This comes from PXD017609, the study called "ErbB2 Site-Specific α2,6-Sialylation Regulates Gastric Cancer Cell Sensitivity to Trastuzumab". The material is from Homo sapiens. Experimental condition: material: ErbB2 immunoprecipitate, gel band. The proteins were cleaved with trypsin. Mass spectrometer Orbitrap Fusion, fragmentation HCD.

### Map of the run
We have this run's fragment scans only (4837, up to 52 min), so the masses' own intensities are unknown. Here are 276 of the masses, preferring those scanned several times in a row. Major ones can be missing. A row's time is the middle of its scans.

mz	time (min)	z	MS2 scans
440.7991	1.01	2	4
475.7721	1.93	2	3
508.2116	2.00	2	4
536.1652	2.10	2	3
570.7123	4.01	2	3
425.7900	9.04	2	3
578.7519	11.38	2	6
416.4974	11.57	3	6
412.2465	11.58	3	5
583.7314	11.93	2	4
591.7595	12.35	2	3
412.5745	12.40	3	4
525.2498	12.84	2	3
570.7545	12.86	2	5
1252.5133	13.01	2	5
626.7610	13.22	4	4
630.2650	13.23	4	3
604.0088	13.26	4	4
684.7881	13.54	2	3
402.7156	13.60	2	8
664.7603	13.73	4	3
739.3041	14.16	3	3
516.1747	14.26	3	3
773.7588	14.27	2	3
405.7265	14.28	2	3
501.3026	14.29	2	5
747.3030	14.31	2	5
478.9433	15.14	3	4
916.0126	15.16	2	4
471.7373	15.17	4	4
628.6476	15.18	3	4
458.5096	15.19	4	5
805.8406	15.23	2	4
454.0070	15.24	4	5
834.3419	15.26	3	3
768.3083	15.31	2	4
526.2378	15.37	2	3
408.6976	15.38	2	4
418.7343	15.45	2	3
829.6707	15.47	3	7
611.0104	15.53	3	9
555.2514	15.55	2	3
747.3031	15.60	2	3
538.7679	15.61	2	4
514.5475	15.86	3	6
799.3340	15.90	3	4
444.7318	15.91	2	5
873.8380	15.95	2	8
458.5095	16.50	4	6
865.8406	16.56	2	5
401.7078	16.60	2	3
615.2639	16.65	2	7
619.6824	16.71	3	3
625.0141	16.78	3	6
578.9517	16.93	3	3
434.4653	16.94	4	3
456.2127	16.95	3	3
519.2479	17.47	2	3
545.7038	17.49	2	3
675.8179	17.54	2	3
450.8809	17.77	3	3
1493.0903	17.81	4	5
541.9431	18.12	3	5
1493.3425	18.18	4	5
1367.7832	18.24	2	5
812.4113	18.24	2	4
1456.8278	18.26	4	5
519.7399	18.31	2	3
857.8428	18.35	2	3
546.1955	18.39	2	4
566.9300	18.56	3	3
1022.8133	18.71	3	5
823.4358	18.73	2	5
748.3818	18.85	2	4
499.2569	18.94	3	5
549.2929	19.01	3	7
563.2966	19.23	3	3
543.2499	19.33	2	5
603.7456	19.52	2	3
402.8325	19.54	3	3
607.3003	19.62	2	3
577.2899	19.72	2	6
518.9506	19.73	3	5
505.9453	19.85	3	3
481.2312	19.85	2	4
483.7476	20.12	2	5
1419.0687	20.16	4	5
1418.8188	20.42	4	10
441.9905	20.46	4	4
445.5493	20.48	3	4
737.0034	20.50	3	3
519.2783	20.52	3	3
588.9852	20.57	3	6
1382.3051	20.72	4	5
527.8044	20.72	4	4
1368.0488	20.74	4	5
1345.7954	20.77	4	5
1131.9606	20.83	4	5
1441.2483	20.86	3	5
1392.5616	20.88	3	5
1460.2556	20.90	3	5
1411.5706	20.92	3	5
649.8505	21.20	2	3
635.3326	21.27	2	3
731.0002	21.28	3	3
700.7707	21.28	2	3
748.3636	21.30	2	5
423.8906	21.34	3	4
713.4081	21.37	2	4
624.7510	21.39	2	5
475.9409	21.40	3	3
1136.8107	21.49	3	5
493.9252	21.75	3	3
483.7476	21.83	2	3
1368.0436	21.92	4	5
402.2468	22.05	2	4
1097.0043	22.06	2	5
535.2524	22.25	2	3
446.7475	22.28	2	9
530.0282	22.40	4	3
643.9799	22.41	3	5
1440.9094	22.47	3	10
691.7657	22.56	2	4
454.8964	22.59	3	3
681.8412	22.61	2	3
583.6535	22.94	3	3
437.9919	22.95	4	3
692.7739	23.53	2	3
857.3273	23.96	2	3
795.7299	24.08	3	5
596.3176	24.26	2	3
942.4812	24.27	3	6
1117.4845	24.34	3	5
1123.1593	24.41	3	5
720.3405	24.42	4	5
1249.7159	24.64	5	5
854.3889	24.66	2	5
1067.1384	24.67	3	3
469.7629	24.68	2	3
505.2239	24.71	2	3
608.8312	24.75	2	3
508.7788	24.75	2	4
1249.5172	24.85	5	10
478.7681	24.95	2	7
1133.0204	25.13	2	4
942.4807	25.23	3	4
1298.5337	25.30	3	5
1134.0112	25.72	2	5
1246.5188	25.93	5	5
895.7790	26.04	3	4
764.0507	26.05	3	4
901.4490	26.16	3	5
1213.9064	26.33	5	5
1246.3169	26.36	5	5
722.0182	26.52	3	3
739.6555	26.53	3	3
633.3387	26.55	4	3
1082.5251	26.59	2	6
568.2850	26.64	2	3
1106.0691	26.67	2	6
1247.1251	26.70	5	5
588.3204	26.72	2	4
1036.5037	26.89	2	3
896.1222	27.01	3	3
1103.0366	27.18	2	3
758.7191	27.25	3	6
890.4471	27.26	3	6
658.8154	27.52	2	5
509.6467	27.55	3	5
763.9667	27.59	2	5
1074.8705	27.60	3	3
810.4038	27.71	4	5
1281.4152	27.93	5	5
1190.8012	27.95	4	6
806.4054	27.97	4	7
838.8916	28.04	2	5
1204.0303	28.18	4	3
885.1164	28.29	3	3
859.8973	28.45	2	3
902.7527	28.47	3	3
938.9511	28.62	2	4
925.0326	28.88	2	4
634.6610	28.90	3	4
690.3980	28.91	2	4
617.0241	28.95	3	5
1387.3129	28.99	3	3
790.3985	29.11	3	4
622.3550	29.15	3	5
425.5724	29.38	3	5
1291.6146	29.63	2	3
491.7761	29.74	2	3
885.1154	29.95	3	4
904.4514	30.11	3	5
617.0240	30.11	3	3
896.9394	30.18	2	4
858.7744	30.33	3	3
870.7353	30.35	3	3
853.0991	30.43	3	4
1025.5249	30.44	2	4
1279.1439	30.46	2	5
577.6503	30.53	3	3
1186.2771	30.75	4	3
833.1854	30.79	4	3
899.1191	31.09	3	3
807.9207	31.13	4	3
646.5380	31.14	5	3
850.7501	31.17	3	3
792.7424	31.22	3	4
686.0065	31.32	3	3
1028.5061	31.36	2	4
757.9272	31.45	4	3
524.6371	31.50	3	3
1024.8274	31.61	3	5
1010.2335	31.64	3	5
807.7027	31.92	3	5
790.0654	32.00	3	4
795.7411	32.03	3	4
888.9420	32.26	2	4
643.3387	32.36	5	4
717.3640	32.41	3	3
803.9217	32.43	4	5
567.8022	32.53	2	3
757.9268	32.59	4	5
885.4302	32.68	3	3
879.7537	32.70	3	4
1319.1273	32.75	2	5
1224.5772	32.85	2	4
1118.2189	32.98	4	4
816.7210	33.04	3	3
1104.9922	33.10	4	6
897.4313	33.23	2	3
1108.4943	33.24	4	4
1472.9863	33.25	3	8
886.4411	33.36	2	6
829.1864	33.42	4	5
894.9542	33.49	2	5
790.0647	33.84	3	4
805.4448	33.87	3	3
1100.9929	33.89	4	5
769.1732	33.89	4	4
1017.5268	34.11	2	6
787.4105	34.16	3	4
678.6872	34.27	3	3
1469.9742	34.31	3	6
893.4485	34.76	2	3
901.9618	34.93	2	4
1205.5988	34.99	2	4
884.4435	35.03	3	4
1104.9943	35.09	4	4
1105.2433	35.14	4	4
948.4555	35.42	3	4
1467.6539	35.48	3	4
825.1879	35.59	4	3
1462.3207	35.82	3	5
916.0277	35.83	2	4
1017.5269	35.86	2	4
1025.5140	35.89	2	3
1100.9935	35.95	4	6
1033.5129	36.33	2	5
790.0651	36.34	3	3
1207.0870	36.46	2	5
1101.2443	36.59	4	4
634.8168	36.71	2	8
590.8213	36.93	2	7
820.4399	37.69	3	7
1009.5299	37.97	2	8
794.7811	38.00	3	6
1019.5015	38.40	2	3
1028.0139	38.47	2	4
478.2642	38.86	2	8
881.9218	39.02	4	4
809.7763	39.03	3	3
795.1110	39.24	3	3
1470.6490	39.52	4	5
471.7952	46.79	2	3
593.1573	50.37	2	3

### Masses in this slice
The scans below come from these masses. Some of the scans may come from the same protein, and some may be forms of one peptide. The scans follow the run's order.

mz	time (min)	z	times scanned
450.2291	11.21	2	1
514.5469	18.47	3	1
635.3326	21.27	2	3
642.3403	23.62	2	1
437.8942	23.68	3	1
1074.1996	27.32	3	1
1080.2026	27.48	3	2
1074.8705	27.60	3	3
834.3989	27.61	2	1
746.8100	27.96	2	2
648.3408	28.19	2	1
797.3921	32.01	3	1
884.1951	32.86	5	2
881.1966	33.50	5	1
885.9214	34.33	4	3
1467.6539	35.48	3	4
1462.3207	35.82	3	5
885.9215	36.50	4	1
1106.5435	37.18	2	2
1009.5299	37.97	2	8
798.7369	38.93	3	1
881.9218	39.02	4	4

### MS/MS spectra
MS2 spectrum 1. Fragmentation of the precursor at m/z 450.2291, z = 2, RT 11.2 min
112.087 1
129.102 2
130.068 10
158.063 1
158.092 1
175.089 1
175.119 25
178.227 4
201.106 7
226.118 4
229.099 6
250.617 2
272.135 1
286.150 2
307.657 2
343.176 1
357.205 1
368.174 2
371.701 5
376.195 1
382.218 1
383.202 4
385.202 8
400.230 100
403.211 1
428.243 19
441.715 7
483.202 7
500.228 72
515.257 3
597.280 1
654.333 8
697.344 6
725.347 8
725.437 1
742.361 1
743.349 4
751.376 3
Identified fragments: {"y1 +R": 175.119, "y3 +PQ": 400.230, "y4 +D": 515.257, "y6^2 +AR": 371.701, "b1 +[Delta:H(2)C(2)]-M": 158.063, "b2 +A": 229.099, "b3 +R": 385.202, "b4 +D": 500.228, "b4^2": 250.617, "b5 +P": 597.280, "y1-NH3": 158.092, "y2-NH3": 286.150, "y3-H2O": 382.218, "y3-NH3": 383.202, "y5-NH3": 654.333, "b3-NH3": 368.174, "b4-NH3": 483.202, "a1": 130.068, "a2": 201.106, "a3": 357.205, "prec-NH3^2": 441.715, "int(PQ)": 226.118, "int(RD)": 272.135, "R-NH3 immonium": 112.087}
Rank 1: [Delta:H(2)C(2)]-MARDPQR
Conf.: very likely, 90%
Protein: Receptor tyrosine-protein kinase erbB-2 (ERBB2, P04626) (or a close relative)

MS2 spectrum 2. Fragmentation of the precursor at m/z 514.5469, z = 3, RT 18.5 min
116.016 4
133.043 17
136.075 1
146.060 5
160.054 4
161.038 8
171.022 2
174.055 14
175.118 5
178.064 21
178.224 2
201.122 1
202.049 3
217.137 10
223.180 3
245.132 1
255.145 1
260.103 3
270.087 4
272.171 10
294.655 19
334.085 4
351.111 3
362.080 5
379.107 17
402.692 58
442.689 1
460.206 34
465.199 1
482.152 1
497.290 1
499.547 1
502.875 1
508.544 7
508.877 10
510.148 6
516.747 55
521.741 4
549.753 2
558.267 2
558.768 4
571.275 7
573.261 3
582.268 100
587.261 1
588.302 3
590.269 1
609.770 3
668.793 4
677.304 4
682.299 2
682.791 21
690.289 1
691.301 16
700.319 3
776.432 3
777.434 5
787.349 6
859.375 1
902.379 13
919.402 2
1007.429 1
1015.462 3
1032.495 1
Identified fragments: {"y1 +R": 175.118, "y2 +P": 272.171, "y4 +C[Carbamidomethyl]R": 588.302, "y4^2": 294.655, "y6^2 +SE": 402.692, "y7 +D": 919.402, "y7^2": 460.206, "y8 +I": 1032.495, "y8^2": 516.747, "y9^2 +M": 582.268, "y10^2 +W[Dioxidation]": 691.301, "b2 +C[Carbamidomethyl]W[Dioxidation]": 379.107, "b3 +M": 510.148, "y2-NH3": 255.145, "y4-NH3": 571.275, "y5-NH3": 700.319, "y6-NH3": 787.349, "y7-NH3": 902.379, "y8-NH3": 1015.462, "y9-H2O^2": 573.261, "y10-H2O^2": 682.299, "y10-NH3^2": 682.791, "a1": 133.043, "a2": 351.111, "a3": 482.152, "prec-H2O^3": 508.544, "int(MI-CO)": 217.137, "int(MI)": 245.132, "prec-H2O^3 13C": 508.877}
Rank 1: C[Carbamidomethyl]W[Dioxidation]MIDSEC[Carbamidomethyl]RPR
Conf.: very likely, 90%
Protein: Receptor tyrosine-protein kinase erbB-2 (ERBB2, P04626)

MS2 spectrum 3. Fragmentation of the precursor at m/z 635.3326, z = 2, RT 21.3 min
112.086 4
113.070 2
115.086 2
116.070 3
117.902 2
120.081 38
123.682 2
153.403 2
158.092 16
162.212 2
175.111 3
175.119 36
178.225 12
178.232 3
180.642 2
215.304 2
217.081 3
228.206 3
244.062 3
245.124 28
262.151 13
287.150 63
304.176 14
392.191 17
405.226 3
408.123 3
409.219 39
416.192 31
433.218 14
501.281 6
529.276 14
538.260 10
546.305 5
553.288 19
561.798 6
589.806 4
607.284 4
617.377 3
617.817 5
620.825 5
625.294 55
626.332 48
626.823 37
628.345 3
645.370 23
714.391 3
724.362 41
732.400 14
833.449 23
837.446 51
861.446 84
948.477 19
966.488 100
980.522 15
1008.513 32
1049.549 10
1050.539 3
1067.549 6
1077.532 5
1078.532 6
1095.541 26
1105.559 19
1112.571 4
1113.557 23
Identified fragments: {"y1 +R": 175.119, "y2 +S": 262.151, "y3 +F": 409.219, "y4 +E": 538.260, "y5 +S": 625.294, "y6 +V": 724.362, "y7 +L": 837.446, "y8 +E": 966.488, "y9^2 +R": 561.798, "b2 +FR": 304.176, "b3 +E": 433.218, "b4 +L": 546.305, "b5 +V": 645.370, "b6 +S": 732.400, "b7 +E": 861.446, "b8 +F": 1008.513, "b9 +S": 1095.541, "y1-NH3": 158.092, "y2-NH3": 245.124, "y3-NH3": 392.191, "y5-H2O": 607.284, "y8-H2O": 948.477, "y9-NH3": 1105.559, "y9-NH3^2": 553.288, "b2-NH3": 287.150, "b3-NH3": 416.192, "b4-NH3": 529.276, "b5-NH3": 628.345, "b6-H2O": 714.391, "b9-H2O": 1077.532, "a3": 405.226, "a5": 617.377, "a7": 833.449, "a8": 980.522, "a9": 1067.549, "prec-H2O^2": 626.332, "prec-NH3^2": 626.823, "int(SE)": 217.081, "R-NH3 immonium": 112.086, "F immonium": 120.081, "b9-H2O 13C": 1078.532}
Rank 1: FRELVSEFSR
Conf.: near certain, 99%
Protein: Receptor tyrosine-protein kinase erbB-2 (ERBB2, P04626)

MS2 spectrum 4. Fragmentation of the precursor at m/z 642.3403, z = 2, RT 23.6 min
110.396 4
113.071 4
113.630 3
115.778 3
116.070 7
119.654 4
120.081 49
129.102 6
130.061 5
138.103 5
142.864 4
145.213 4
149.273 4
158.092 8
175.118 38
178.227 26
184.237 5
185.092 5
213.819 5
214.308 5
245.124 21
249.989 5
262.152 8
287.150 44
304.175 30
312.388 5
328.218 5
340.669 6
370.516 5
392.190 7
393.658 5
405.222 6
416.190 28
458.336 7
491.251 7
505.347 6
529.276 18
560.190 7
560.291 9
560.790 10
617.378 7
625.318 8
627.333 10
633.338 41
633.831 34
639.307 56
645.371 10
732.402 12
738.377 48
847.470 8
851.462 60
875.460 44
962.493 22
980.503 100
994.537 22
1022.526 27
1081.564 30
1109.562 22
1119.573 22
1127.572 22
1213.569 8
Compared with scan 3, this peptide measures about 14.02 Da heavier. Recurring here: that scan's b2, b5, b6, y1 and y2. Shifted by that mass: that scan's b7 to 875.460, b8 to 1022.526, b9 to 1109.562, y5 to 639.307, y6 to 738.377.
Identified fragments: {"y1 +R": 175.118, "y2 +S": 262.152, "y5 +SE[Methyl]F": 639.307, "y6 +V": 738.377, "y7 +L": 851.462, "y8 +E": 980.503, "b2 +FR": 304.175, "b5 +ELV": 645.371, "b6 +S": 732.402, "b7 +E[Methyl]": 875.460, "b8 +F": 1022.526, "b9 +S": 1109.562, "y1-NH3": 158.092, "y2-NH3": 245.124, "y3-NH3": 392.190, "y8-H2O": 962.493, "y9-NH3": 1119.573, "y9-NH3^2": 560.291, "b2-NH3": 287.150, "b3-NH3": 416.190, "b4-NH3": 529.276, "a3": 405.222, "a5": 617.378, "a7": 847.470, "a8": 994.537, "a9": 1081.564, "prec-H2O^2": 633.338, "prec-NH3^2": 633.831, "F immonium": 120.081, "y9-NH3^2 13C": 560.790}
Rank 1: FRELVSE[Methyl]FSR
Conf.: very likely, 90%
Protein: Receptor tyrosine-protein kinase erbB-2 (ERBB2, P04626)

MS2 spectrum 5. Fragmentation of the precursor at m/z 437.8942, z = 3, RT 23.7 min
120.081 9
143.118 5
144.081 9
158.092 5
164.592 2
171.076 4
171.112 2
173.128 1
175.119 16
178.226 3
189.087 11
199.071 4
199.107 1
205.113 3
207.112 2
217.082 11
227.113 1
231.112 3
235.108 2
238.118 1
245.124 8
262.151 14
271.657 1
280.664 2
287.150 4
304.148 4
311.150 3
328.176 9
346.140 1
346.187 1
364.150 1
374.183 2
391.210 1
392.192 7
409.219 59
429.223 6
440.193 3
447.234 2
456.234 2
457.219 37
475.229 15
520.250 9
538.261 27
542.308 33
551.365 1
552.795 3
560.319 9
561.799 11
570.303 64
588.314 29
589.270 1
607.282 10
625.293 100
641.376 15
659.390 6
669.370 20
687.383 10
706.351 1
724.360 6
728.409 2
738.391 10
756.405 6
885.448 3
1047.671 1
Against scan 3, the neutral mass is about 42.01 Da heavier. Shared peaks include scan 3's y1, y2, y3, y4, y5, y6 and y9^2. Moved by the same mass: that scan's b2 to 346.187, b3 to 475.229, b4 to 588.314, b5 to 687.383.
Identified fragments: {"y1 +R": 175.119, "y2 +S": 262.151, "y3 +F": 409.219, "y3^2": 205.113, "y4 +E": 538.261, "y5 +S": 625.293, "y6 +V": 724.360, "y9^2 +REL": 561.799, "b2 +[Acetyl]-FR": 346.187, "b3 +E": 475.229, "b3^2": 238.118, "b4 +L": 588.314, "b5 +V": 687.383, "y1-NH3": 158.092, "y2-NH3": 245.124, "y3-H2O": 391.210, "y3-NH3": 392.192, "y4-H2O": 520.250, "y5-H2O": 607.282, "y5-H2O^2": 304.148, "y6-H2O": 706.351, "y9-H2O^2": 552.795, "b2-H2O": 328.176, "b2-H2O^2": 164.592, "b3-H2O": 457.219, "b4-H2O": 570.303, "b5-H2O": 669.370, "b6-H2O": 756.405, "b7-H2O": 885.448, "a3": 447.234, "a4": 560.319, "a5": 659.390, "int(SE-CO)": 189.087, "int(SE-H2O)": 199.071, "int(FS-CO)": 207.112, "int(SE)": 217.082, "int(FS)": 235.108, "int(SEF-H2O)": 346.140, "int(SEF)": 364.150, "F immonium": 120.081}
Rank 1: [Acetyl]-FRELVSEFSR
Conf.: very likely, 90%
Protein: Receptor tyrosine-protein kinase erbB-2 (ERBB2, P04626)

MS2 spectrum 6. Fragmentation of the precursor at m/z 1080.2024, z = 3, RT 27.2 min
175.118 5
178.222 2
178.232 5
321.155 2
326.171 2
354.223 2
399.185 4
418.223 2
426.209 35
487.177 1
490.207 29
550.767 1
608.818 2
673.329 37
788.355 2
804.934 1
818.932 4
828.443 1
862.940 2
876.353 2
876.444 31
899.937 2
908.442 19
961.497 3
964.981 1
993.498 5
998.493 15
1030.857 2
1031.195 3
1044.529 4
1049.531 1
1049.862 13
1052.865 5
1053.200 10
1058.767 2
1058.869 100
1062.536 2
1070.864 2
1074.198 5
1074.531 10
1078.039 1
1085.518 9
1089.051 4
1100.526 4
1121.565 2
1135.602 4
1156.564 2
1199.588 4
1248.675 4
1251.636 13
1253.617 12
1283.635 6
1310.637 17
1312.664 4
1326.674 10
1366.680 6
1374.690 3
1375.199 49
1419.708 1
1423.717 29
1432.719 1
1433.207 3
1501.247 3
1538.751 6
Identified fragments: {"y1 +R": 175.118, "y5": 673.329, "y6 +D": 788.355, "y8 +PL": 998.493, "y9 +S": 1085.518, "y10 +A": 1156.564, "y11 +P": 1253.617, "y12 +G": 1310.637, "y13 +L": 1423.717, "y14 +D": 1538.751, "y23^2": 1326.674, "y24^2 +P": 1375.199, "y25^2 +D": 1432.719, "y27^3 +AR": 1031.195, "b4": 490.207, "b10^2": 608.818, "b15^2": 908.442, "b16^2 +L": 964.981, "b17^2 +G": 993.498, "b23^2": 1283.635, "y2-NH3": 321.155, "y24-NH3^2": 1366.680, "b4-CH4SO": 426.209, "b9-NH3": 1100.526, "b9-NH3^2": 550.767, "b10-NH3": 1199.588, "b15-NH3^2": 899.937, "prec-CH4SO^3": 1058.869, "prec-H2O^3": 1074.198, "prec-NH3^3": 1074.531, "int(PLD)": 326.171, "int(QNED)": 487.177}
Rank 1: M[Oxidation]ARDPQRFVVIQNEDLGPASPLDSTFYR
Conf.: near certain, 99%
Protein: Receptor tyrosine-protein kinase erbB-2 (ERBB2, P04626)

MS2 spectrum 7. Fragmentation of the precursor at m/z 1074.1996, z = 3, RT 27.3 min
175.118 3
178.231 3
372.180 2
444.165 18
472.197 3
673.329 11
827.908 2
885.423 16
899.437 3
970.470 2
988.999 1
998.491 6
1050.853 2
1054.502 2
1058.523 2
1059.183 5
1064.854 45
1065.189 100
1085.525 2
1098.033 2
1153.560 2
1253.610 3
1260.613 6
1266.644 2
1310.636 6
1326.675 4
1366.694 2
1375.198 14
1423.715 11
Identified fragments: {"y1 +R": 175.118, "y5": 673.329, "y8 +PLD": 998.491, "y9 +S": 1085.525, "y11 +PA": 1253.610, "y12 +G": 1310.636, "y13 +L": 1423.715, "y23^2": 1326.675, "y24^2 +P": 1375.198, "b4": 472.197, "b15^2": 899.437, "y24-NH3^2": 1366.694}
Rank 1: M[Oxidation]ARD[Dehydrated]PQRFVVIQNEDLGPASPLDSTFYR
Conf.: toss-up, 40%
Alternatives: anything else - toss-up, 60%
Protein: Receptor tyrosine-protein kinase erbB-2 (ERBB2, P04626), if the peptide is right

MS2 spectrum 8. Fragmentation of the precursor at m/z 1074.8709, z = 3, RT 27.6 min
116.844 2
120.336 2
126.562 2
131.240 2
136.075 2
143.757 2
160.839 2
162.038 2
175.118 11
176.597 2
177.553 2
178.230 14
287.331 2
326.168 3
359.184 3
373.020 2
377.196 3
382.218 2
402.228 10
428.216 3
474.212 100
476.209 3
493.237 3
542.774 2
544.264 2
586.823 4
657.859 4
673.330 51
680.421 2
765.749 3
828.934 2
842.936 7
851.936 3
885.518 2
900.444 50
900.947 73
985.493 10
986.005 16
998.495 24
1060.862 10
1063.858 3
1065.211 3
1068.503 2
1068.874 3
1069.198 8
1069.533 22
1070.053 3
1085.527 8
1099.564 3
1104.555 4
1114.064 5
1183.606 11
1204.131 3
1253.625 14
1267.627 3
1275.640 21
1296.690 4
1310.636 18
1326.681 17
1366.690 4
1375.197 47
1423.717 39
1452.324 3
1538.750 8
Compared with scan 6, this peptide measures about 15.99 Da lighter. Shared peaks include that scan's y8, y9, y11, y12, y13, y14, y23^2 and y24^2. Moved by the same mass, divided by the ion's charge: that scan's b4 to 474.212, b15^2 to 900.444, b17^2 to 985.493, b23^2 to 1275.640.
Identified fragments: {"y1 +R": 175.118, "y5": 673.330, "y8 +PLD": 998.495, "y9 +S": 1085.527, "y11 +PA": 1253.625, "y12 +G": 1310.636, "y13 +L": 1423.717, "y14 +D": 1538.750, "y23^2": 1326.681, "y24^2 +P": 1375.197, "b3 +MAR": 359.184, "b4 +D": 474.212, "b7^2 +PQR": 428.216, "b14^2": 842.936, "b15^2 +D": 900.444, "b17^2 +LG": 985.493, "b19^2 +PA": 1069.533, "b23^2": 1275.640, "y9-NH3": 1068.503, "y24-NH3^2": 1366.690, "b8-NH3^2": 493.237, "b9-NH3^2": 542.774, "b10-NH3": 1183.606, "b11-NH3": 1296.690, "b20-NH3^2": 1104.555, "prec-H2O^3": 1068.874, "prec-NH3^3": 1069.198, "int(PQR)": 382.218, "Y immonium": 136.075, "b15^2 13C": 900.947}
Rank 1: MARDPQRFVVIQNEDLGPASPLDSTFYR
Conf.: very likely, 90%
Protein: Receptor tyrosine-protein kinase erbB-2 (ERBB2, P04626)

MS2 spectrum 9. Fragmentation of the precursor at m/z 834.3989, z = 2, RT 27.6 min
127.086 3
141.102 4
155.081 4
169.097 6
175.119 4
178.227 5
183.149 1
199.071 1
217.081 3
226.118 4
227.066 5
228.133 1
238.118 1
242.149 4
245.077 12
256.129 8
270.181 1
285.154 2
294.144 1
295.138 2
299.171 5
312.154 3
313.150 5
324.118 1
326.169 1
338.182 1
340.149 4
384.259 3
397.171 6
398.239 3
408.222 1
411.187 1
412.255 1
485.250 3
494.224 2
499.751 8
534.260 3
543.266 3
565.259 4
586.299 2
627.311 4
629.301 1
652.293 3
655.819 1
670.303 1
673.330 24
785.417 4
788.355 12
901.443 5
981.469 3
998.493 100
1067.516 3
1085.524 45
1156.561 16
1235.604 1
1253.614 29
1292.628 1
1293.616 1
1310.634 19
Compared with scan 8, this peptide measures about 1554.81 Da lighter. The peaks in common include that scan's y1, y5, y8, y9, y11 and y12.
Identified fragments: {"y1 +R": 175.119, "y2 +Y": 338.182, "y3 +F": 485.250, "y4 +T": 586.299, "y5 +S": 673.330, "y6 +D": 788.355, "y7 +L": 901.443, "y8 +P": 998.493, "y8^2": 499.751, "y9 +S": 1085.524, "y9^2": 543.266, "y10 +A": 1156.561, "y11 +P": 1253.614, "y11^2": 627.311, "y12 +G": 1310.634, "y12^2": 655.819, "b2 +ED": 245.077, "b7": 670.303, "y8-NH3": 981.469, "y9-H2O": 1067.516, "y9-H2O^2": 534.260, "y11-H2O": 1235.604, "y12-H2O": 1292.628, "y12-NH3": 1293.616, "b2-H2O": 227.066, "b3-H2O": 340.149, "b4-H2O": 397.171, "b5-H2O": 494.224, "b6-H2O": 565.259, "b7-H2O": 652.293, "a2": 217.081, "int(GP-CO)": 127.086, "int(PA-CO)": 141.102, "int(GP)": 155.081, "int(PA)": 169.097, "int(GPA)": 226.118, "int(PAS-H2O)": 238.118, "int(PAS)": 256.129, "int(GPAS)": 313.150, "int(PLD)": 326.169}
Rank 1: EDLGPASPLDSTFYR
Conf.: near certain, 99%
Protein: Receptor tyrosine-protein kinase erbB-2 (ERBB2, P04626)

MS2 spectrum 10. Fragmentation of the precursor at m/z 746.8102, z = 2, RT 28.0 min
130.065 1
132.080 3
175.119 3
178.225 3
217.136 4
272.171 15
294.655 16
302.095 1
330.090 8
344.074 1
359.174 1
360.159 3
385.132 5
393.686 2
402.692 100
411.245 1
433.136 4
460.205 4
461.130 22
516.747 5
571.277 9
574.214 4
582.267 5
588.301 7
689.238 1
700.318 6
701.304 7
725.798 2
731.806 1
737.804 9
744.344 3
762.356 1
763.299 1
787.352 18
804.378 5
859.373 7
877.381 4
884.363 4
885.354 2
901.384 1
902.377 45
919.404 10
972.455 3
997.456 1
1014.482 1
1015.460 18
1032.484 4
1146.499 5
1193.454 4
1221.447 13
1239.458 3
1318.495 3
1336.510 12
Compared with scan 2, the neutral mass is about 49.01 Da lighter. Shared peaks include scan 2's y2, y4, y6^2, y7, y7^2, y8, y8^2 and y9^2. Moved by the same mass: that scan's b2 to 330.090, b3 to 461.130.
Identified fragments: {"y1 +R": 175.119, "y2 +P": 272.171, "y4 +C[Carbamidomethyl]R": 588.301, "y5^2 +E": 359.174, "y6 +S": 804.378, "y6^2": 402.692, "y7 +D": 919.404, "y7^2": 460.205, "y8 +I": 1032.484, "y8^2": 516.747, "y9^2 +M": 582.267, "b2 +C[Pyro-carbamidomethyl]W": 330.090, "b3 +M": 461.130, "b4 +I": 574.214, "b5 +D": 689.238, "b9": 1221.447, "b10 +P": 1318.495, "y3-NH3": 411.245, "y4-NH3": 571.277, "y5-NH3": 700.318, "y6-NH3": 787.352, "y6-H2O^2": 393.686, "y7-H2O": 901.384, "y7-NH3": 902.377, "y8-H2O": 1014.482, "y8-NH3": 1015.460, "y9-NH3": 1146.499, "a2": 302.095, "a3": 433.136, "a9": 1193.454, "prec-H2O^2": 737.804, "int(MID)": 360.159}
Rank 1: C[Pyro-carbamidomethyl]WMIDSEC[Carbamidomethyl]RPR
Conf.: likely, 75%
Alternatives: anything else - long shot, 25%
Protein: Receptor tyrosine-protein kinase erbB-2 (ERBB2, P04626), if the peptide is right

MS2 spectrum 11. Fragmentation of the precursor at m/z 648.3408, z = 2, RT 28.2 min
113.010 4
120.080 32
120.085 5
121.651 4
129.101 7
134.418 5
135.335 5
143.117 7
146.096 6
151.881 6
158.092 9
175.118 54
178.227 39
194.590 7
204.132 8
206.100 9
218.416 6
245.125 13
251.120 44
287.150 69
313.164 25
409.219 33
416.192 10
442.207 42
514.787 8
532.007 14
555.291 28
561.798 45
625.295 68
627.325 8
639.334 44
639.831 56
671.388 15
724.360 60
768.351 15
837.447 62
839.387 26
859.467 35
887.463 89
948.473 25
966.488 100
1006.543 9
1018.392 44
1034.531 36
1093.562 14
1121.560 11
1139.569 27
Against scan 3, the neutral mass is about 26.02 Da heavier. Shared peaks include scan 3's y1, y3, y5, y6, y7, y8 and y9^2. Shifted by that mass: scan 3's b5 to 671.388, b7 to 887.463, b8 to 1034.531, b9 to 1121.560.
Identified fragments: {"y1 +R": 175.118, "y3 +FS": 409.219, "y5 +SE": 625.295, "y6 +V": 724.360, "y7 +L": 837.447, "y8 +E": 966.488, "y9^2 +R": 561.798, "b5": 671.388, "b7 +SE": 887.463, "b8 +F": 1034.531, "b9 +S": 1121.560, "y1-NH3": 158.092, "y2-NH3": 245.125, "y8-H2O": 948.473, "b2-NH3": 313.164, "b3-NH3": 442.207, "b4-NH3": 555.291, "a1": 146.096, "a7": 859.467, "a9": 1093.562, "prec-H2O^2": 639.334, "prec-NH3^2": 639.831, "F immonium": 120.080}
Rank 1: [Delta:H(2)C(2)]-FRELVSEFSR
Conf.: very likely, 90%
Protein: Receptor tyrosine-protein kinase erbB-2 (ERBB2, P04626)

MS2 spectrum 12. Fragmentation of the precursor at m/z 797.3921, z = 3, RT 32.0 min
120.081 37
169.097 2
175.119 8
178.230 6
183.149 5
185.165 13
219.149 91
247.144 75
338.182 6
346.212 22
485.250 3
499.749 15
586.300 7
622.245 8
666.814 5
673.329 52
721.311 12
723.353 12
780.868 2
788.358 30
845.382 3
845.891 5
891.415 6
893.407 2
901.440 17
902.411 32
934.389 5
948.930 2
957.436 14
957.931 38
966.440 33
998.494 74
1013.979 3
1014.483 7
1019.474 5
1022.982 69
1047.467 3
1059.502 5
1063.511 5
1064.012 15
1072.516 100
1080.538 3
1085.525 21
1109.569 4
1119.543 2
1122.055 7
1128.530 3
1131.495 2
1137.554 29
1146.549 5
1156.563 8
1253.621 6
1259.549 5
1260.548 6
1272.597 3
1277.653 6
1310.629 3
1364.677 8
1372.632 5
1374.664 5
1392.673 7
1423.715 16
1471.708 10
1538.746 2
Against scan 9, the neutral mass is about 722.37 Da heavier. Recurring here: that scan's y6, y7, y8, y8^2, y9, y10, y11 and y12. Moved by the same mass: that scan's b7 to 1392.673 (b13 here).
Identified fragments: {"y1 +R": 175.119, "y2 +Y": 338.182, "y3 +F": 485.250, "y4 +T": 586.300, "y5 +S": 673.329, "y6 +D": 788.358, "y7 +L": 901.440, "y8 +P": 998.494, "y8^2": 499.749, "y9 +S": 1085.525, "y10 +A": 1156.563, "y11 +P": 1253.621, "y12 +G": 1310.629, "y13 +L": 1423.715, "y14^2 +D[Cation:Na]": 780.868, "y15^2 +E": 845.382, "y16^2 +N": 902.411, "y17^2 +Q": 966.440, "y18^2 +I": 1022.982, "y19^2 +V": 1072.516, "y20^2 +V": 1122.055, "b2 +FV": 247.144, "b3 +V": 346.212, "b9": 1080.538, "b10 +G": 1137.554, "b13 +PAS": 1392.673, "y16-H2O^2": 893.407, "y17-H2O^2": 957.436, "y17-NH3^2": 957.931, "y18-H2O^2": 1013.979, "y19-NH3^2": 1064.012, "b9-NH3": 1063.511, "b10-H2O": 1119.543, "b13-H2O": 1374.664, "b14-H2O": 1471.708, "a2": 219.149, "a13": 1364.677, "int(PA)": 169.097, "F immonium": 120.081, "y15^2 13C": 845.891, "y18-H2O^2 13C": 1014.483}
Rank 1: FVVIQNEDLGPASPLDSTFYR and a sodium ion in place of a proton (+21.982 Da), position not fixed by the fragments
Conf.: very likely, 90%
Protein: Receptor tyrosine-protein kinase erbB-2 (ERBB2, P04626)

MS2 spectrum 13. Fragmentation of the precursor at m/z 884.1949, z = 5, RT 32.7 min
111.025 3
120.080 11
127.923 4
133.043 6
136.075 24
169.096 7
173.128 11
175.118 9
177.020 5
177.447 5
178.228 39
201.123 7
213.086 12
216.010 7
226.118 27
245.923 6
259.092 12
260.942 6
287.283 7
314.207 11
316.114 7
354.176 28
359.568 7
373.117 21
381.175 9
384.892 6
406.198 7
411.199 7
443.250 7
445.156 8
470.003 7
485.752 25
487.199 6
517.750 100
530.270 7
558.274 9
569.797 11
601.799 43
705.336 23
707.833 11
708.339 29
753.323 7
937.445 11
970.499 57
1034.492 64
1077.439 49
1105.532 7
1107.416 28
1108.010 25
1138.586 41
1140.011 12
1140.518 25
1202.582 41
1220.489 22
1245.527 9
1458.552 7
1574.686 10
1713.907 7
Identified fragments: {"y1 +R": 175.118, "y9": 937.445, "y10 +P": 1034.492, "y10^2": 517.750, "y11 +A": 1105.532, "y12 +P": 1202.582, "y12^2": 601.799, "y14^2 +PD": 707.833, "y15 +C[Carbamidomethyl]": 1574.686, "y21^2": 1140.011, "b2 +SL": 201.123, "b3 +L": 314.207, "b4 +E": 443.250, "b5 +D": 558.274, "b10": 1107.416, "b11 +L": 1220.489, "y10-CH4SO": 970.499, "y10-CH4SO^2": 485.752, "y12-CH4SO": 1138.586, "y12-CH4SO^2": 569.797, "y21-CH4SO^2": 1108.010, "a2": 173.128, "int(PA)": 169.096, "int(PD)": 213.086, "int(PQ)": 226.118, "int(EE)": 259.092, "int(DAE)": 316.114, "int(PQQ)": 354.176, "int(C[Carbamidomethyl]PD)": 373.117, "int(PDPA)": 381.175, "int(EYL)": 406.198, "int(PQQG)": 411.199, "int(DAEE)": 445.156, "int(PGAGGM[Oxidation])": 487.199, "int(PQQGFF)": 705.336, "F immonium": 120.080, "C(cam) immonium": 133.043, "Y immonium": 136.075, "y21^2 13C": 1140.518}
Rank 1: SLLEDDDM[Oxidation]GDLVDAEEYLVPQQGFFC[Carbamidomethyl]PDPAPGAGGM[Oxidation]VHHR
Conf.: very likely, 90%
Protein: Receptor tyrosine-protein kinase erbB-2 (ERBB2, P04626)

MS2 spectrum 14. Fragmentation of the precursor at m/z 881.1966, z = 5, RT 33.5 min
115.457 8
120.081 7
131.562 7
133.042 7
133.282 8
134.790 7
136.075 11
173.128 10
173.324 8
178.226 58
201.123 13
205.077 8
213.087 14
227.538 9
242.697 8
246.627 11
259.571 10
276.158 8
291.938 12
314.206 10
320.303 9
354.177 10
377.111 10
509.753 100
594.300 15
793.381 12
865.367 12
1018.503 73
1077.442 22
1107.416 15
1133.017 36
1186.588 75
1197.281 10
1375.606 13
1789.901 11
Identified fragments: {"y7": 793.381, "y10 +PGA": 1018.503, "y10^2": 509.753, "y12 +PA": 1186.588, "b2 +SL": 201.123, "b3 +L": 314.206, "b10": 1107.416, "a2": 173.128, "int(PD)": 213.087, "int(PQQ)": 354.177, "F immonium": 120.081, "C(cam) immonium": 133.042, "Y immonium": 136.075}
Rank 1: SLLEDDDM[Oxidation]GDLVDAEEYLVPQQGFFC[Carbamidomethyl]PDPAPGAGGMVHHR as its M+1 isotope
Conf.: toss-up, 60%
Alternatives: anything else - toss-up, 40%
Protein: Receptor tyrosine-protein kinase erbB-2 (ERBB2, P04626), if the peptide is right

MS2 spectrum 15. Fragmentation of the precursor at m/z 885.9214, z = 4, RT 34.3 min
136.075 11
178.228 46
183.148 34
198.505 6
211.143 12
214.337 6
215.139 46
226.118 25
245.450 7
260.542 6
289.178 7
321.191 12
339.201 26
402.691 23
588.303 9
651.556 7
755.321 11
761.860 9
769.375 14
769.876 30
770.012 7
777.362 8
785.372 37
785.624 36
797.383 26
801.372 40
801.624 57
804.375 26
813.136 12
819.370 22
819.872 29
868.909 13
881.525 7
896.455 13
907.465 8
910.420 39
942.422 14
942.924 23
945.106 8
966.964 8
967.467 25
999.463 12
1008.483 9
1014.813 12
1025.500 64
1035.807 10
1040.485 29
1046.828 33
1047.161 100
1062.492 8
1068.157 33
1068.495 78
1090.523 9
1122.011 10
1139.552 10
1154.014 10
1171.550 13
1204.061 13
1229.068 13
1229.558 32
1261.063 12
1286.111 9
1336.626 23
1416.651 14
Identified fragments: {"y4": 588.303, "y6 +SE": 804.375, "y6^2": 402.691, "y11^2": 755.321, "y12^2 +K": 819.370, "y13^2 +V": 868.909, "y14^2 +M[Oxidation]": 942.422, "y17^2 +YM[Oxidation]I": 1154.014, "y19^2 +DV": 1261.063, "y24^3": 1035.807, "y25^3 +P": 1068.157, "y25^4": 801.372, "b2 +LP": 211.143, "b3 +Q": 339.201, "b8": 907.465, "y14-CH4SO^2": 910.420, "y17-CH4SO^2": 1122.011, "b3-H2O": 321.191, "a2": 183.148, "Y immonium": 136.075, "y25^4 13C": 801.624, "y12^2 13C": 819.872, "y14^2 13C": 942.924, "y25^3 13C": 1068.495}
Rank 1: LPQPPIC[Carbamidomethyl]TIDVYM[Oxidation]IM[Oxidation]VKC[Carbamidomethyl]WMIDSEC[Carbamidomethyl]RPR
Conf.: very likely, 90%
Protein: Receptor tyrosine-protein kinase erbB-2 (ERBB2, P04626)

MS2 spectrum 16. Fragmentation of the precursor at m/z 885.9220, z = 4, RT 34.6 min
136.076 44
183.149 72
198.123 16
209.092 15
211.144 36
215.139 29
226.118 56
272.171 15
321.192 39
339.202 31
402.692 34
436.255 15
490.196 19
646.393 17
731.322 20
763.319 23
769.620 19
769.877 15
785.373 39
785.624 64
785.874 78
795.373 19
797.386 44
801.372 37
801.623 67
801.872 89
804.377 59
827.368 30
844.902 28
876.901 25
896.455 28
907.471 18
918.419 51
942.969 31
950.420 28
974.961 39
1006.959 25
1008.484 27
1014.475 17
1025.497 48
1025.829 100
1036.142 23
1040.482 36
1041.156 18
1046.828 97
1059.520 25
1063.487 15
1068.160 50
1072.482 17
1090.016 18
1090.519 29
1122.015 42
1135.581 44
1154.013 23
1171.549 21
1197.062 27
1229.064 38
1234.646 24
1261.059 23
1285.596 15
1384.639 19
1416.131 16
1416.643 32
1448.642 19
The same precursor as scan 15 and at about the same time. A modification may sit on another residue here, which would move the fragments between the two sites. The peaks in common include scan 15's b3, b8, y6, y6^2, y17^2, y19^2, y25^3 and y25^4.
Identified fragments: {"y2 +PR": 272.171, "y6": 804.377, "y6^2": 402.692, "y11^2": 763.319, "y12^2 +K": 827.368, "y13^2 +V": 876.901, "y14^2 +M[Oxidation]": 950.420, "y15^2 +I": 1006.959, "y16^2 +M": 1072.482, "y17^2 +Y": 1154.013, "y19^2 +DV": 1261.059, "y25^3": 1068.160, "y25^4": 801.372, "b2 +LP": 211.144, "b3 +Q": 339.202, "b4 +P": 436.255, "b6 +PI": 646.393, "b8 +C[Carbamidomethyl]T": 907.471, "b10 +ID": 1135.581, "b11 +V": 1234.646, "y8-H2O": 1014.475, "y11-CH4SO^2": 731.322, "y12-CH4SO^2": 795.373, "y13-CH4SO^2": 844.902, "y14-CH4SO^2": 918.419, "y15-CH4SO^2": 974.961, "y16-CH4SO^2": 1040.482, "y17-CH4SO^2": 1122.015, "y19-CH4SO^2": 1229.064, "b3-H2O": 321.192, "a2": 183.149, "int(C[Carbamidomethyl]TID)": 490.196, "Y immonium": 136.076, "y25^4 13C": 801.623, "y25^4 13C2": 801.872}
Rank 1: LPQPPIC[Carbamidomethyl]TIDVYMIM[Oxidation]VKC[Carbamidomethyl]WM[Oxidation]IDSEC[Carbamidomethyl]RPR
Conf.: near certain, 98%
Protein: Receptor tyrosine-protein kinase erbB-2 (ERBB2, P04626)

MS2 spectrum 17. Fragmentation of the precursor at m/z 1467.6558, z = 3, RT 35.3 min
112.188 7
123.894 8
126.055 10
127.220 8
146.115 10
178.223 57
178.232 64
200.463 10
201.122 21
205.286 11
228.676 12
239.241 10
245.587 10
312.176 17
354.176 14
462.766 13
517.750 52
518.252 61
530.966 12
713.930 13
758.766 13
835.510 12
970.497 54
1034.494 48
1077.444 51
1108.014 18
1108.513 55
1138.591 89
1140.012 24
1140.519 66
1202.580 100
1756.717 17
Identified fragments: {"y2 +HR": 312.176, "y10": 1034.494, "y10^2": 517.750, "y12 +PA": 1202.580, "y21^2": 1140.012, "b2 +SL": 201.122, "y10-CH4SO": 970.497, "y21-CH4SO^2": 1108.014, "int(PQQ)": 354.176, "y10^2 13C": 518.252}
Rank 1: SLLEDDDMGDLVDAEEYLVPQQGFFC[Carbamidomethyl]PDPAPGAGGM[Oxidation]VHHR
Conf.: long shot, 25%
Alternatives: SLLEDDDMGDLVDAEEYLVPQQGFFC[Carbamidomethyl]PDPAP[Oxidation]GAGGMVHHR - long shot, 10%; anything else - likely, 65%
Protein: Receptor tyrosine-protein kinase erbB-2 (ERBB2, P04626), if the peptide is right

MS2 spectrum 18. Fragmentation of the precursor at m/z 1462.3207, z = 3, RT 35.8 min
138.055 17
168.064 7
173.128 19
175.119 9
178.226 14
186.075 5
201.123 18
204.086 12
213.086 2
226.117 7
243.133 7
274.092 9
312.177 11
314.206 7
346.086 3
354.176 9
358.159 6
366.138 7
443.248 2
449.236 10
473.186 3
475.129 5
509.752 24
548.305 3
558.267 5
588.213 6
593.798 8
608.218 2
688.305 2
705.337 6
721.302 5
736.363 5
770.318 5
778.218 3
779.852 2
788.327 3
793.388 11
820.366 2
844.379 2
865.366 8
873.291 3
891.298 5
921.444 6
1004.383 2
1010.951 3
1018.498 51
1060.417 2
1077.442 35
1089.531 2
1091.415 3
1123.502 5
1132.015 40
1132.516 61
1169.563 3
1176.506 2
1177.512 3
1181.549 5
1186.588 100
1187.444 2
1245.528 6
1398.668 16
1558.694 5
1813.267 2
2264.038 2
Compared with scan 13, the neutral mass is about 32.00 Da lighter. Recurring here: that scan's b2, b3, b4 and y1.
Identified fragments: {"y1 +R": 175.119, "y2 +H": 312.177, "y3 +H": 449.236, "y4 +V": 548.305, "y6 +GM": 736.363, "y7 +G": 793.388, "y9 +GA": 921.444, "y10 +P": 1018.498, "y10^2": 509.752, "y11 +A": 1089.531, "y12 +P": 1186.588, "y12^2": 593.798, "y14 +PD": 1398.668, "y15 +C[Carbamidomethyl]": 1558.694, "y15^2": 779.852, "y21^2": 1132.015, "y22^2 +V": 1181.549, "b2 +SL": 201.123, "b3 +L": 314.206, "b4 +E": 443.248, "b7 +DDD": 788.327, "b10 +MGD": 1091.415, "y12-NH3": 1169.563, "y16-H2O^2": 844.379, "y19-NH3^2": 1010.951, "y21-NH3^2": 1123.502, "b7-H2O": 770.318, "a2": 173.128, "int(PD)": 213.086, "int(PQ)": 226.117, "int(LE)": 243.133, "int(DDD)": 346.086, "int(PQQ)": 354.176, "int(LED)": 358.159, "int(LEDD)": 473.186, "int(EDDD)": 475.129, "int(PQQGF)": 558.267, "int(PQQGFF)": 705.337, "y21^2 13C": 1132.516}
Rank 1: SLLEDDDMGDLVDAEEYLVPQQGFFC[Carbamidomethyl]PDPAPGAGGMVHHR
Conf.: near certain, 99%
Protein: Receptor tyrosine-protein kinase erbB-2 (ERBB2, P04626)

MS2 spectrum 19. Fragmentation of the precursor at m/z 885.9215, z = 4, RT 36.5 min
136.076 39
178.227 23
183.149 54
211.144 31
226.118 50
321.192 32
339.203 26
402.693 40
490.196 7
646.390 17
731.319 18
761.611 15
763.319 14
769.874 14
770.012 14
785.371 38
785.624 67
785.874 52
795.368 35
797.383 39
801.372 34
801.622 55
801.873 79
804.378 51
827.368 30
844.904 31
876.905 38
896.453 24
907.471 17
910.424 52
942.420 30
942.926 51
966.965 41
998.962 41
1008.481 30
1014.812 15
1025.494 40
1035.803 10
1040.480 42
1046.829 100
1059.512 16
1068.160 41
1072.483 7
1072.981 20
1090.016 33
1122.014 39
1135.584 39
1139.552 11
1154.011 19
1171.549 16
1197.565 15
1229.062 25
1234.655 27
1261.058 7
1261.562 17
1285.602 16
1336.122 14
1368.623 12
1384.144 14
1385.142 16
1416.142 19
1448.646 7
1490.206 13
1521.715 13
Same precursor as scan 15, but 2 min later. A modification may sit on another residue here, which would move the fragments between the two sites. Recurring here: scan 15's y6, y6^2, y14^2, y17^2, y19^2, y24^3, y25^3 and y25^4.
Identified fragments: {"y6": 804.378, "y6^2": 402.693, "y11^2": 763.319, "y12^2 +K": 827.368, "y13^2 +V": 876.905, "y14^2 +M": 942.420, "y15^2 +I": 998.962, "y16^2 +M[Oxidation]": 1072.483, "y17^2 +Y": 1154.011, "y19^2 +DV": 1261.058, "y24^3": 1035.803, "y25^3 +P": 1068.160, "y25^4": 801.372, "b2 +LP": 211.144, "b3 +Q": 339.203, "b6 +PPI": 646.390, "b8 +C[Carbamidomethyl]T": 907.471, "b10 +ID": 1135.584, "b11 +V": 1234.655, "y11-CH4SO^2": 731.319, "y12-CH4SO^2": 795.368, "y13-CH4SO^2": 844.904, "y14-CH4SO^2": 910.424, "y15-CH4SO^2": 966.965, "y16-CH4SO^2": 1040.480, "y17-CH4SO^2": 1122.014, "y19-CH4SO^2": 1229.062, "b3-H2O": 321.192, "a2": 183.149, "int(C[Carbamidomethyl]TID)": 490.196, "Y immonium": 136.076, "y25^4 13C": 801.622, "y25^4 13C2": 801.873, "y14^2 13C": 942.926, "y19^2 13C": 1261.562}
Rank 1: LPQPPIC[Carbamidomethyl]TIDVYM[Oxidation]IMVKC[Carbamidomethyl]WM[Oxidation]IDSEC[Carbamidomethyl]RPR
Conf.: near certain, 98%
Protein: Receptor tyrosine-protein kinase erbB-2 (ERBB2, P04626)

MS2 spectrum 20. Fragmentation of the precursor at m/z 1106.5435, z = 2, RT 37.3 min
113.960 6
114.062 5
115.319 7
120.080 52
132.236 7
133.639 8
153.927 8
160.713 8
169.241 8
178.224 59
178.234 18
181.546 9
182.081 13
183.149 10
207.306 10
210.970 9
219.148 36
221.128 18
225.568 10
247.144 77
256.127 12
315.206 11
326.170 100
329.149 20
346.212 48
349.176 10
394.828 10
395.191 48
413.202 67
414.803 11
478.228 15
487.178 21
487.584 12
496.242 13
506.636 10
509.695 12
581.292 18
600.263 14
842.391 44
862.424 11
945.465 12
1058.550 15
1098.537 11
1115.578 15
Identified fragments: {"y1 +Y": 182.081, "y2 +F": 329.149, "y7": 842.391, "b2 +FV": 247.144, "b3 +V": 346.212, "b8": 945.465, "b9 +L": 1058.550, "b10 +G": 1115.578, "b10-NH3": 1098.537, "a2": 219.148, "int(PAS)": 256.127, "int(PLD)": 326.170, "int(SPLD)": 413.202, "int(QNED)": 487.178, "int(PASPLD)": 581.292, "F immonium": 120.080}
Rank 1: FVVIQNEDLGPASPLDSTFY
Conf.: very likely, 90%
Protein: Receptor tyrosine-protein kinase erbB-2 (ERBB2, P04626)

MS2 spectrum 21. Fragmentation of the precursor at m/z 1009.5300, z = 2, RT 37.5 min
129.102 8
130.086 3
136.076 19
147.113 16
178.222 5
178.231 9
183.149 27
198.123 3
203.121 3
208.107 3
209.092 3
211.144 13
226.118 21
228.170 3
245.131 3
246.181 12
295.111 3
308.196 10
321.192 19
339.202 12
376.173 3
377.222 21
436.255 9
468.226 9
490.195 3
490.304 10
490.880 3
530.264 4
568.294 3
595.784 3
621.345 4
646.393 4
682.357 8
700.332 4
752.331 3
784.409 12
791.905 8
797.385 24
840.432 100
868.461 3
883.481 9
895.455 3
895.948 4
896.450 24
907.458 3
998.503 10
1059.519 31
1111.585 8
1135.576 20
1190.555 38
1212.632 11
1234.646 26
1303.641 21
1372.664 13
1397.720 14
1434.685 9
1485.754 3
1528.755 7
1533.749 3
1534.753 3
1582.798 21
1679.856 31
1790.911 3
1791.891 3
Compared with scan 19, the neutral mass is about 1522.61 Da lighter. Recurring here: that scan's b2, b3, b6, b10 and b11.
Identified fragments: {"y1 +K": 147.113, "y2 +V": 246.181, "y3 +M": 377.222, "y4 +I": 490.304, "y5 +M": 621.345, "y6 +Y": 784.409, "y7 +V": 883.481, "y8 +D": 998.503, "y9 +I": 1111.585, "y10 +T": 1212.632, "y11 +C[Carbamidomethyl]": 1372.664, "y12 +I": 1485.754, "y13 +P": 1582.798, "y13^2": 791.905, "y14 +P": 1679.856, "y14^2": 840.432, "b2 +LP": 211.144, "b3 +Q": 339.202, "b4 +P": 436.255, "b6 +PI": 646.393, "b10": 1135.576, "b11 +V": 1234.646, "b12 +Y": 1397.720, "b13 +M": 1528.755, "y1-H2O": 129.102, "y1-NH3": 130.086, "y2-H2O": 228.170, "y15-H2O^2": 895.455, "y15-NH3^2": 895.948, "b3-H2O": 321.192, "a2": 183.149, "int(PQ-CO)": 198.123, "int(PQ)": 226.118, "int(MI)": 245.131, "int(YM)": 295.111, "int(PPI)": 308.196, "int(MIM)": 376.173, "int(PPIC[Carbamidomethyl])": 468.226, "int(C[Carbamidomethyl]TID)": 490.195, "int(PPIC[Carbamidomethyl]TI)": 682.357, "int(PIC[Carbamidomethyl]TID)": 700.332, "Y immonium": 136.076}
Rank 1: LPQPPIC[Carbamidomethyl]TIDVYMIMVK
Conf.: near certain, 99%
Protein: Receptor tyrosine-protein kinase erbB-2 (ERBB2, P04626) (or a close relative)

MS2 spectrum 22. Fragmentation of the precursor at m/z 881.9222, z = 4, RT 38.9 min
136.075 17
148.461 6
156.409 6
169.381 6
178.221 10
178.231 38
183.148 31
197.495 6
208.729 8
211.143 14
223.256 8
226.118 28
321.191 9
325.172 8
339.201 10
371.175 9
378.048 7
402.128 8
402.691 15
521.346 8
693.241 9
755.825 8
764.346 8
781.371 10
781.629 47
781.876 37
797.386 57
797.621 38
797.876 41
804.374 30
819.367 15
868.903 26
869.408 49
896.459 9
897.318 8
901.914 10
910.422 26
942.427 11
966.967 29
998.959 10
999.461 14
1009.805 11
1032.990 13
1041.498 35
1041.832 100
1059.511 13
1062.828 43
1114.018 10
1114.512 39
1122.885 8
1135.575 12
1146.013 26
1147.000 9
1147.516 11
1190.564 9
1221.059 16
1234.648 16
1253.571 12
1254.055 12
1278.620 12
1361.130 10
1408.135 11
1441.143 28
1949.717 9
Relative to scan 15, the neutral mass is about 16.00 Da lighter. Shared peaks include that scan's b2, b3, y6, y6^2, y12^2, y13^2 and y14^2. Moved by the same mass, divided by the ion's charge: scan 15's y17^2 to 1146.013, y25^3 to 1062.828.
Identified fragments: {"y6": 804.374, "y6^2": 402.691, "y12^2": 819.367, "y13^2 +V": 868.903, "y14^2 +M[Oxidation]": 942.427, "y15^2 +I": 998.959, "y17^2 +YM": 1146.013, "y17^3": 764.346, "y25^3": 1062.828, "b2 +LP": 211.143, "b3 +Q": 339.201, "b10": 1135.575, "b11 +V": 1234.648, "y14-CH4SO^2": 910.422, "y15-CH4SO^2": 966.967, "y17-CH4SO^2": 1114.018, "b3-H2O": 321.191, "a2": 183.148, "int(PIC[Carbamidomethyl])": 371.175, "Y immonium": 136.075, "y13^2 13C": 869.408, "y15^2 13C": 999.461}
Rank 1: LPQPPIC[Carbamidomethyl]TIDVYMIM[Oxidation]VKC[Carbamidomethyl]WMIDSEC[Carbamidomethyl]RPR
Conf.: very likely, 90%
Protein: Receptor tyrosine-protein kinase erbB-2 (ERBB2, P04626)

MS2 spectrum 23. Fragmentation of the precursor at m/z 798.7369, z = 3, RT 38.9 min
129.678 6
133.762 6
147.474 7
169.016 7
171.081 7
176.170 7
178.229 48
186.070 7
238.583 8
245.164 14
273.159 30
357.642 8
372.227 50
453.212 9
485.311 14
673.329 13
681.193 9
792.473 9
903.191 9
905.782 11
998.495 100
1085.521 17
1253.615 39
Identified fragments: {"y5": 673.329, "y8 +PLD": 998.495, "y9 +S": 1085.521, "y11 +PA": 1253.615, "b2 +[Delta:H(2)C(2)]-FV": 273.159, "b3 +V": 372.227, "b4 +I": 485.311, "a2": 245.164}
Rank 1: [Delta:H(2)C(2)]-FVVIQNEDLGPASPLDSTFYR
Conf.: toss-up, 40%
Alternatives: anything else - toss-up, 60%
Protein: Receptor tyrosine-protein kinase erbB-2 (ERBB2, P04626), if the peptide is right

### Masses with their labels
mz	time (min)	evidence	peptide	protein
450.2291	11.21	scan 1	[Delta:H(2)C(2)]-MARDPQR	ERBB2 (or a close relative)
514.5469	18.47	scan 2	C[Carbamidomethyl]W[Dioxidation]MIDSEC[Carbamidomethyl]RPR	ERBB2
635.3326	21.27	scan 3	FRELVSEFSR	ERBB2
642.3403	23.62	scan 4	FRELVSE[Methyl]FSR	ERBB2
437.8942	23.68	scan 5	[Acetyl]-FRELVSEFSR	ERBB2
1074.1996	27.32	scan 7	M[Oxidation]ARD[Dehydrated]PQRFVVIQNEDLGPASPLDSTFYR (only a guess)	ERBB2, if the peptide is right
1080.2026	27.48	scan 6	M[Oxidation]ARDPQRFVVIQNEDLGPASPLDSTFYR	ERBB2
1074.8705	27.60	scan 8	MARDPQRFVVIQNEDLGPASPLDSTFYR	ERBB2
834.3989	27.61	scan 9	EDLGPASPLDSTFYR	ERBB2
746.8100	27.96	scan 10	C[Pyro-carbamidomethyl]WMIDSEC[Carbamidomethyl]RPR (uncertain)	ERBB2, if the peptide is right
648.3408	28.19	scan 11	[Delta:H(2)C(2)]-FRELVSEFSR	ERBB2
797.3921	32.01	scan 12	FVVIQNEDLGPASPLDSTFYR, carrying a sodium ion in place of a proton (+21.982 Da) at an undetermined site	ERBB2
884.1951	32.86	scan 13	SLLEDDDM[Oxidation]GDLVDAEEYLVPQQGFFC[Carbamidomethyl]PDPAPGAGGM[Oxidation]VHHR	ERBB2
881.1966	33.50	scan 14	SLLEDDDM[Oxidation]GDLVDAEEYLVPQQGFFC[Carbamidomethyl]PDPAPGAGGMVHHR as its M+1 isotope (uncertain)	ERBB2, if the peptide is right
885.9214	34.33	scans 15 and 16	LPQPPIC[Carbamidomethyl]TIDVYMIM[Oxidation]VKC[Carbamidomethyl]WM[Oxidation]IDSEC[Carbamidomethyl]RPR	ERBB2
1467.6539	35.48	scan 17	SLLEDDDMGDLVDAEEYLVPQQGFFC[Carbamidomethyl]PDPAPGAGGM[Oxidation]VHHR (only a guess)	ERBB2, if the peptide is right
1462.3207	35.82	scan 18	SLLEDDDMGDLVDAEEYLVPQQGFFC[Carbamidomethyl]PDPAPGAGGMVHHR	ERBB2
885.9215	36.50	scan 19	LPQPPIC[Carbamidomethyl]TIDVYM[Oxidation]IMVKC[Carbamidomethyl]WM[Oxidation]IDSEC[Carbamidomethyl]RPR	ERBB2
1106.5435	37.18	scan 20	FVVIQNEDLGPASPLDSTFY	ERBB2
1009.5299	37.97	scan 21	LPQPPIC[Carbamidomethyl]TIDVYMIMVK	ERBB2 (or a close relative)
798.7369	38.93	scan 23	[Delta:H(2)C(2)]-FVVIQNEDLGPASPLDSTFYR (only a guess)	ERBB2, if the peptide is right
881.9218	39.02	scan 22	LPQPPIC[Carbamidomethyl]TIDVYMIM[Oxidation]VKC[Carbamidomethyl]WMIDSEC[Carbamidomethyl]RPR	ERBB2

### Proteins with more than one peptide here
- Scans 1, 2, 3, 4, 5, 6, 8, 9, 11, 12, 13, 15, 16, 18, 19, 20, 21 and 22: 10 peptides of Receptor tyrosine-protein kinase erbB-2 (ERBB2, P04626). These scans cover residues 941-1046 of its 1255 residues. 2 of the peptides could also come from a close relative. Scans 7, 10, 14, 17 and 23 may belong here too.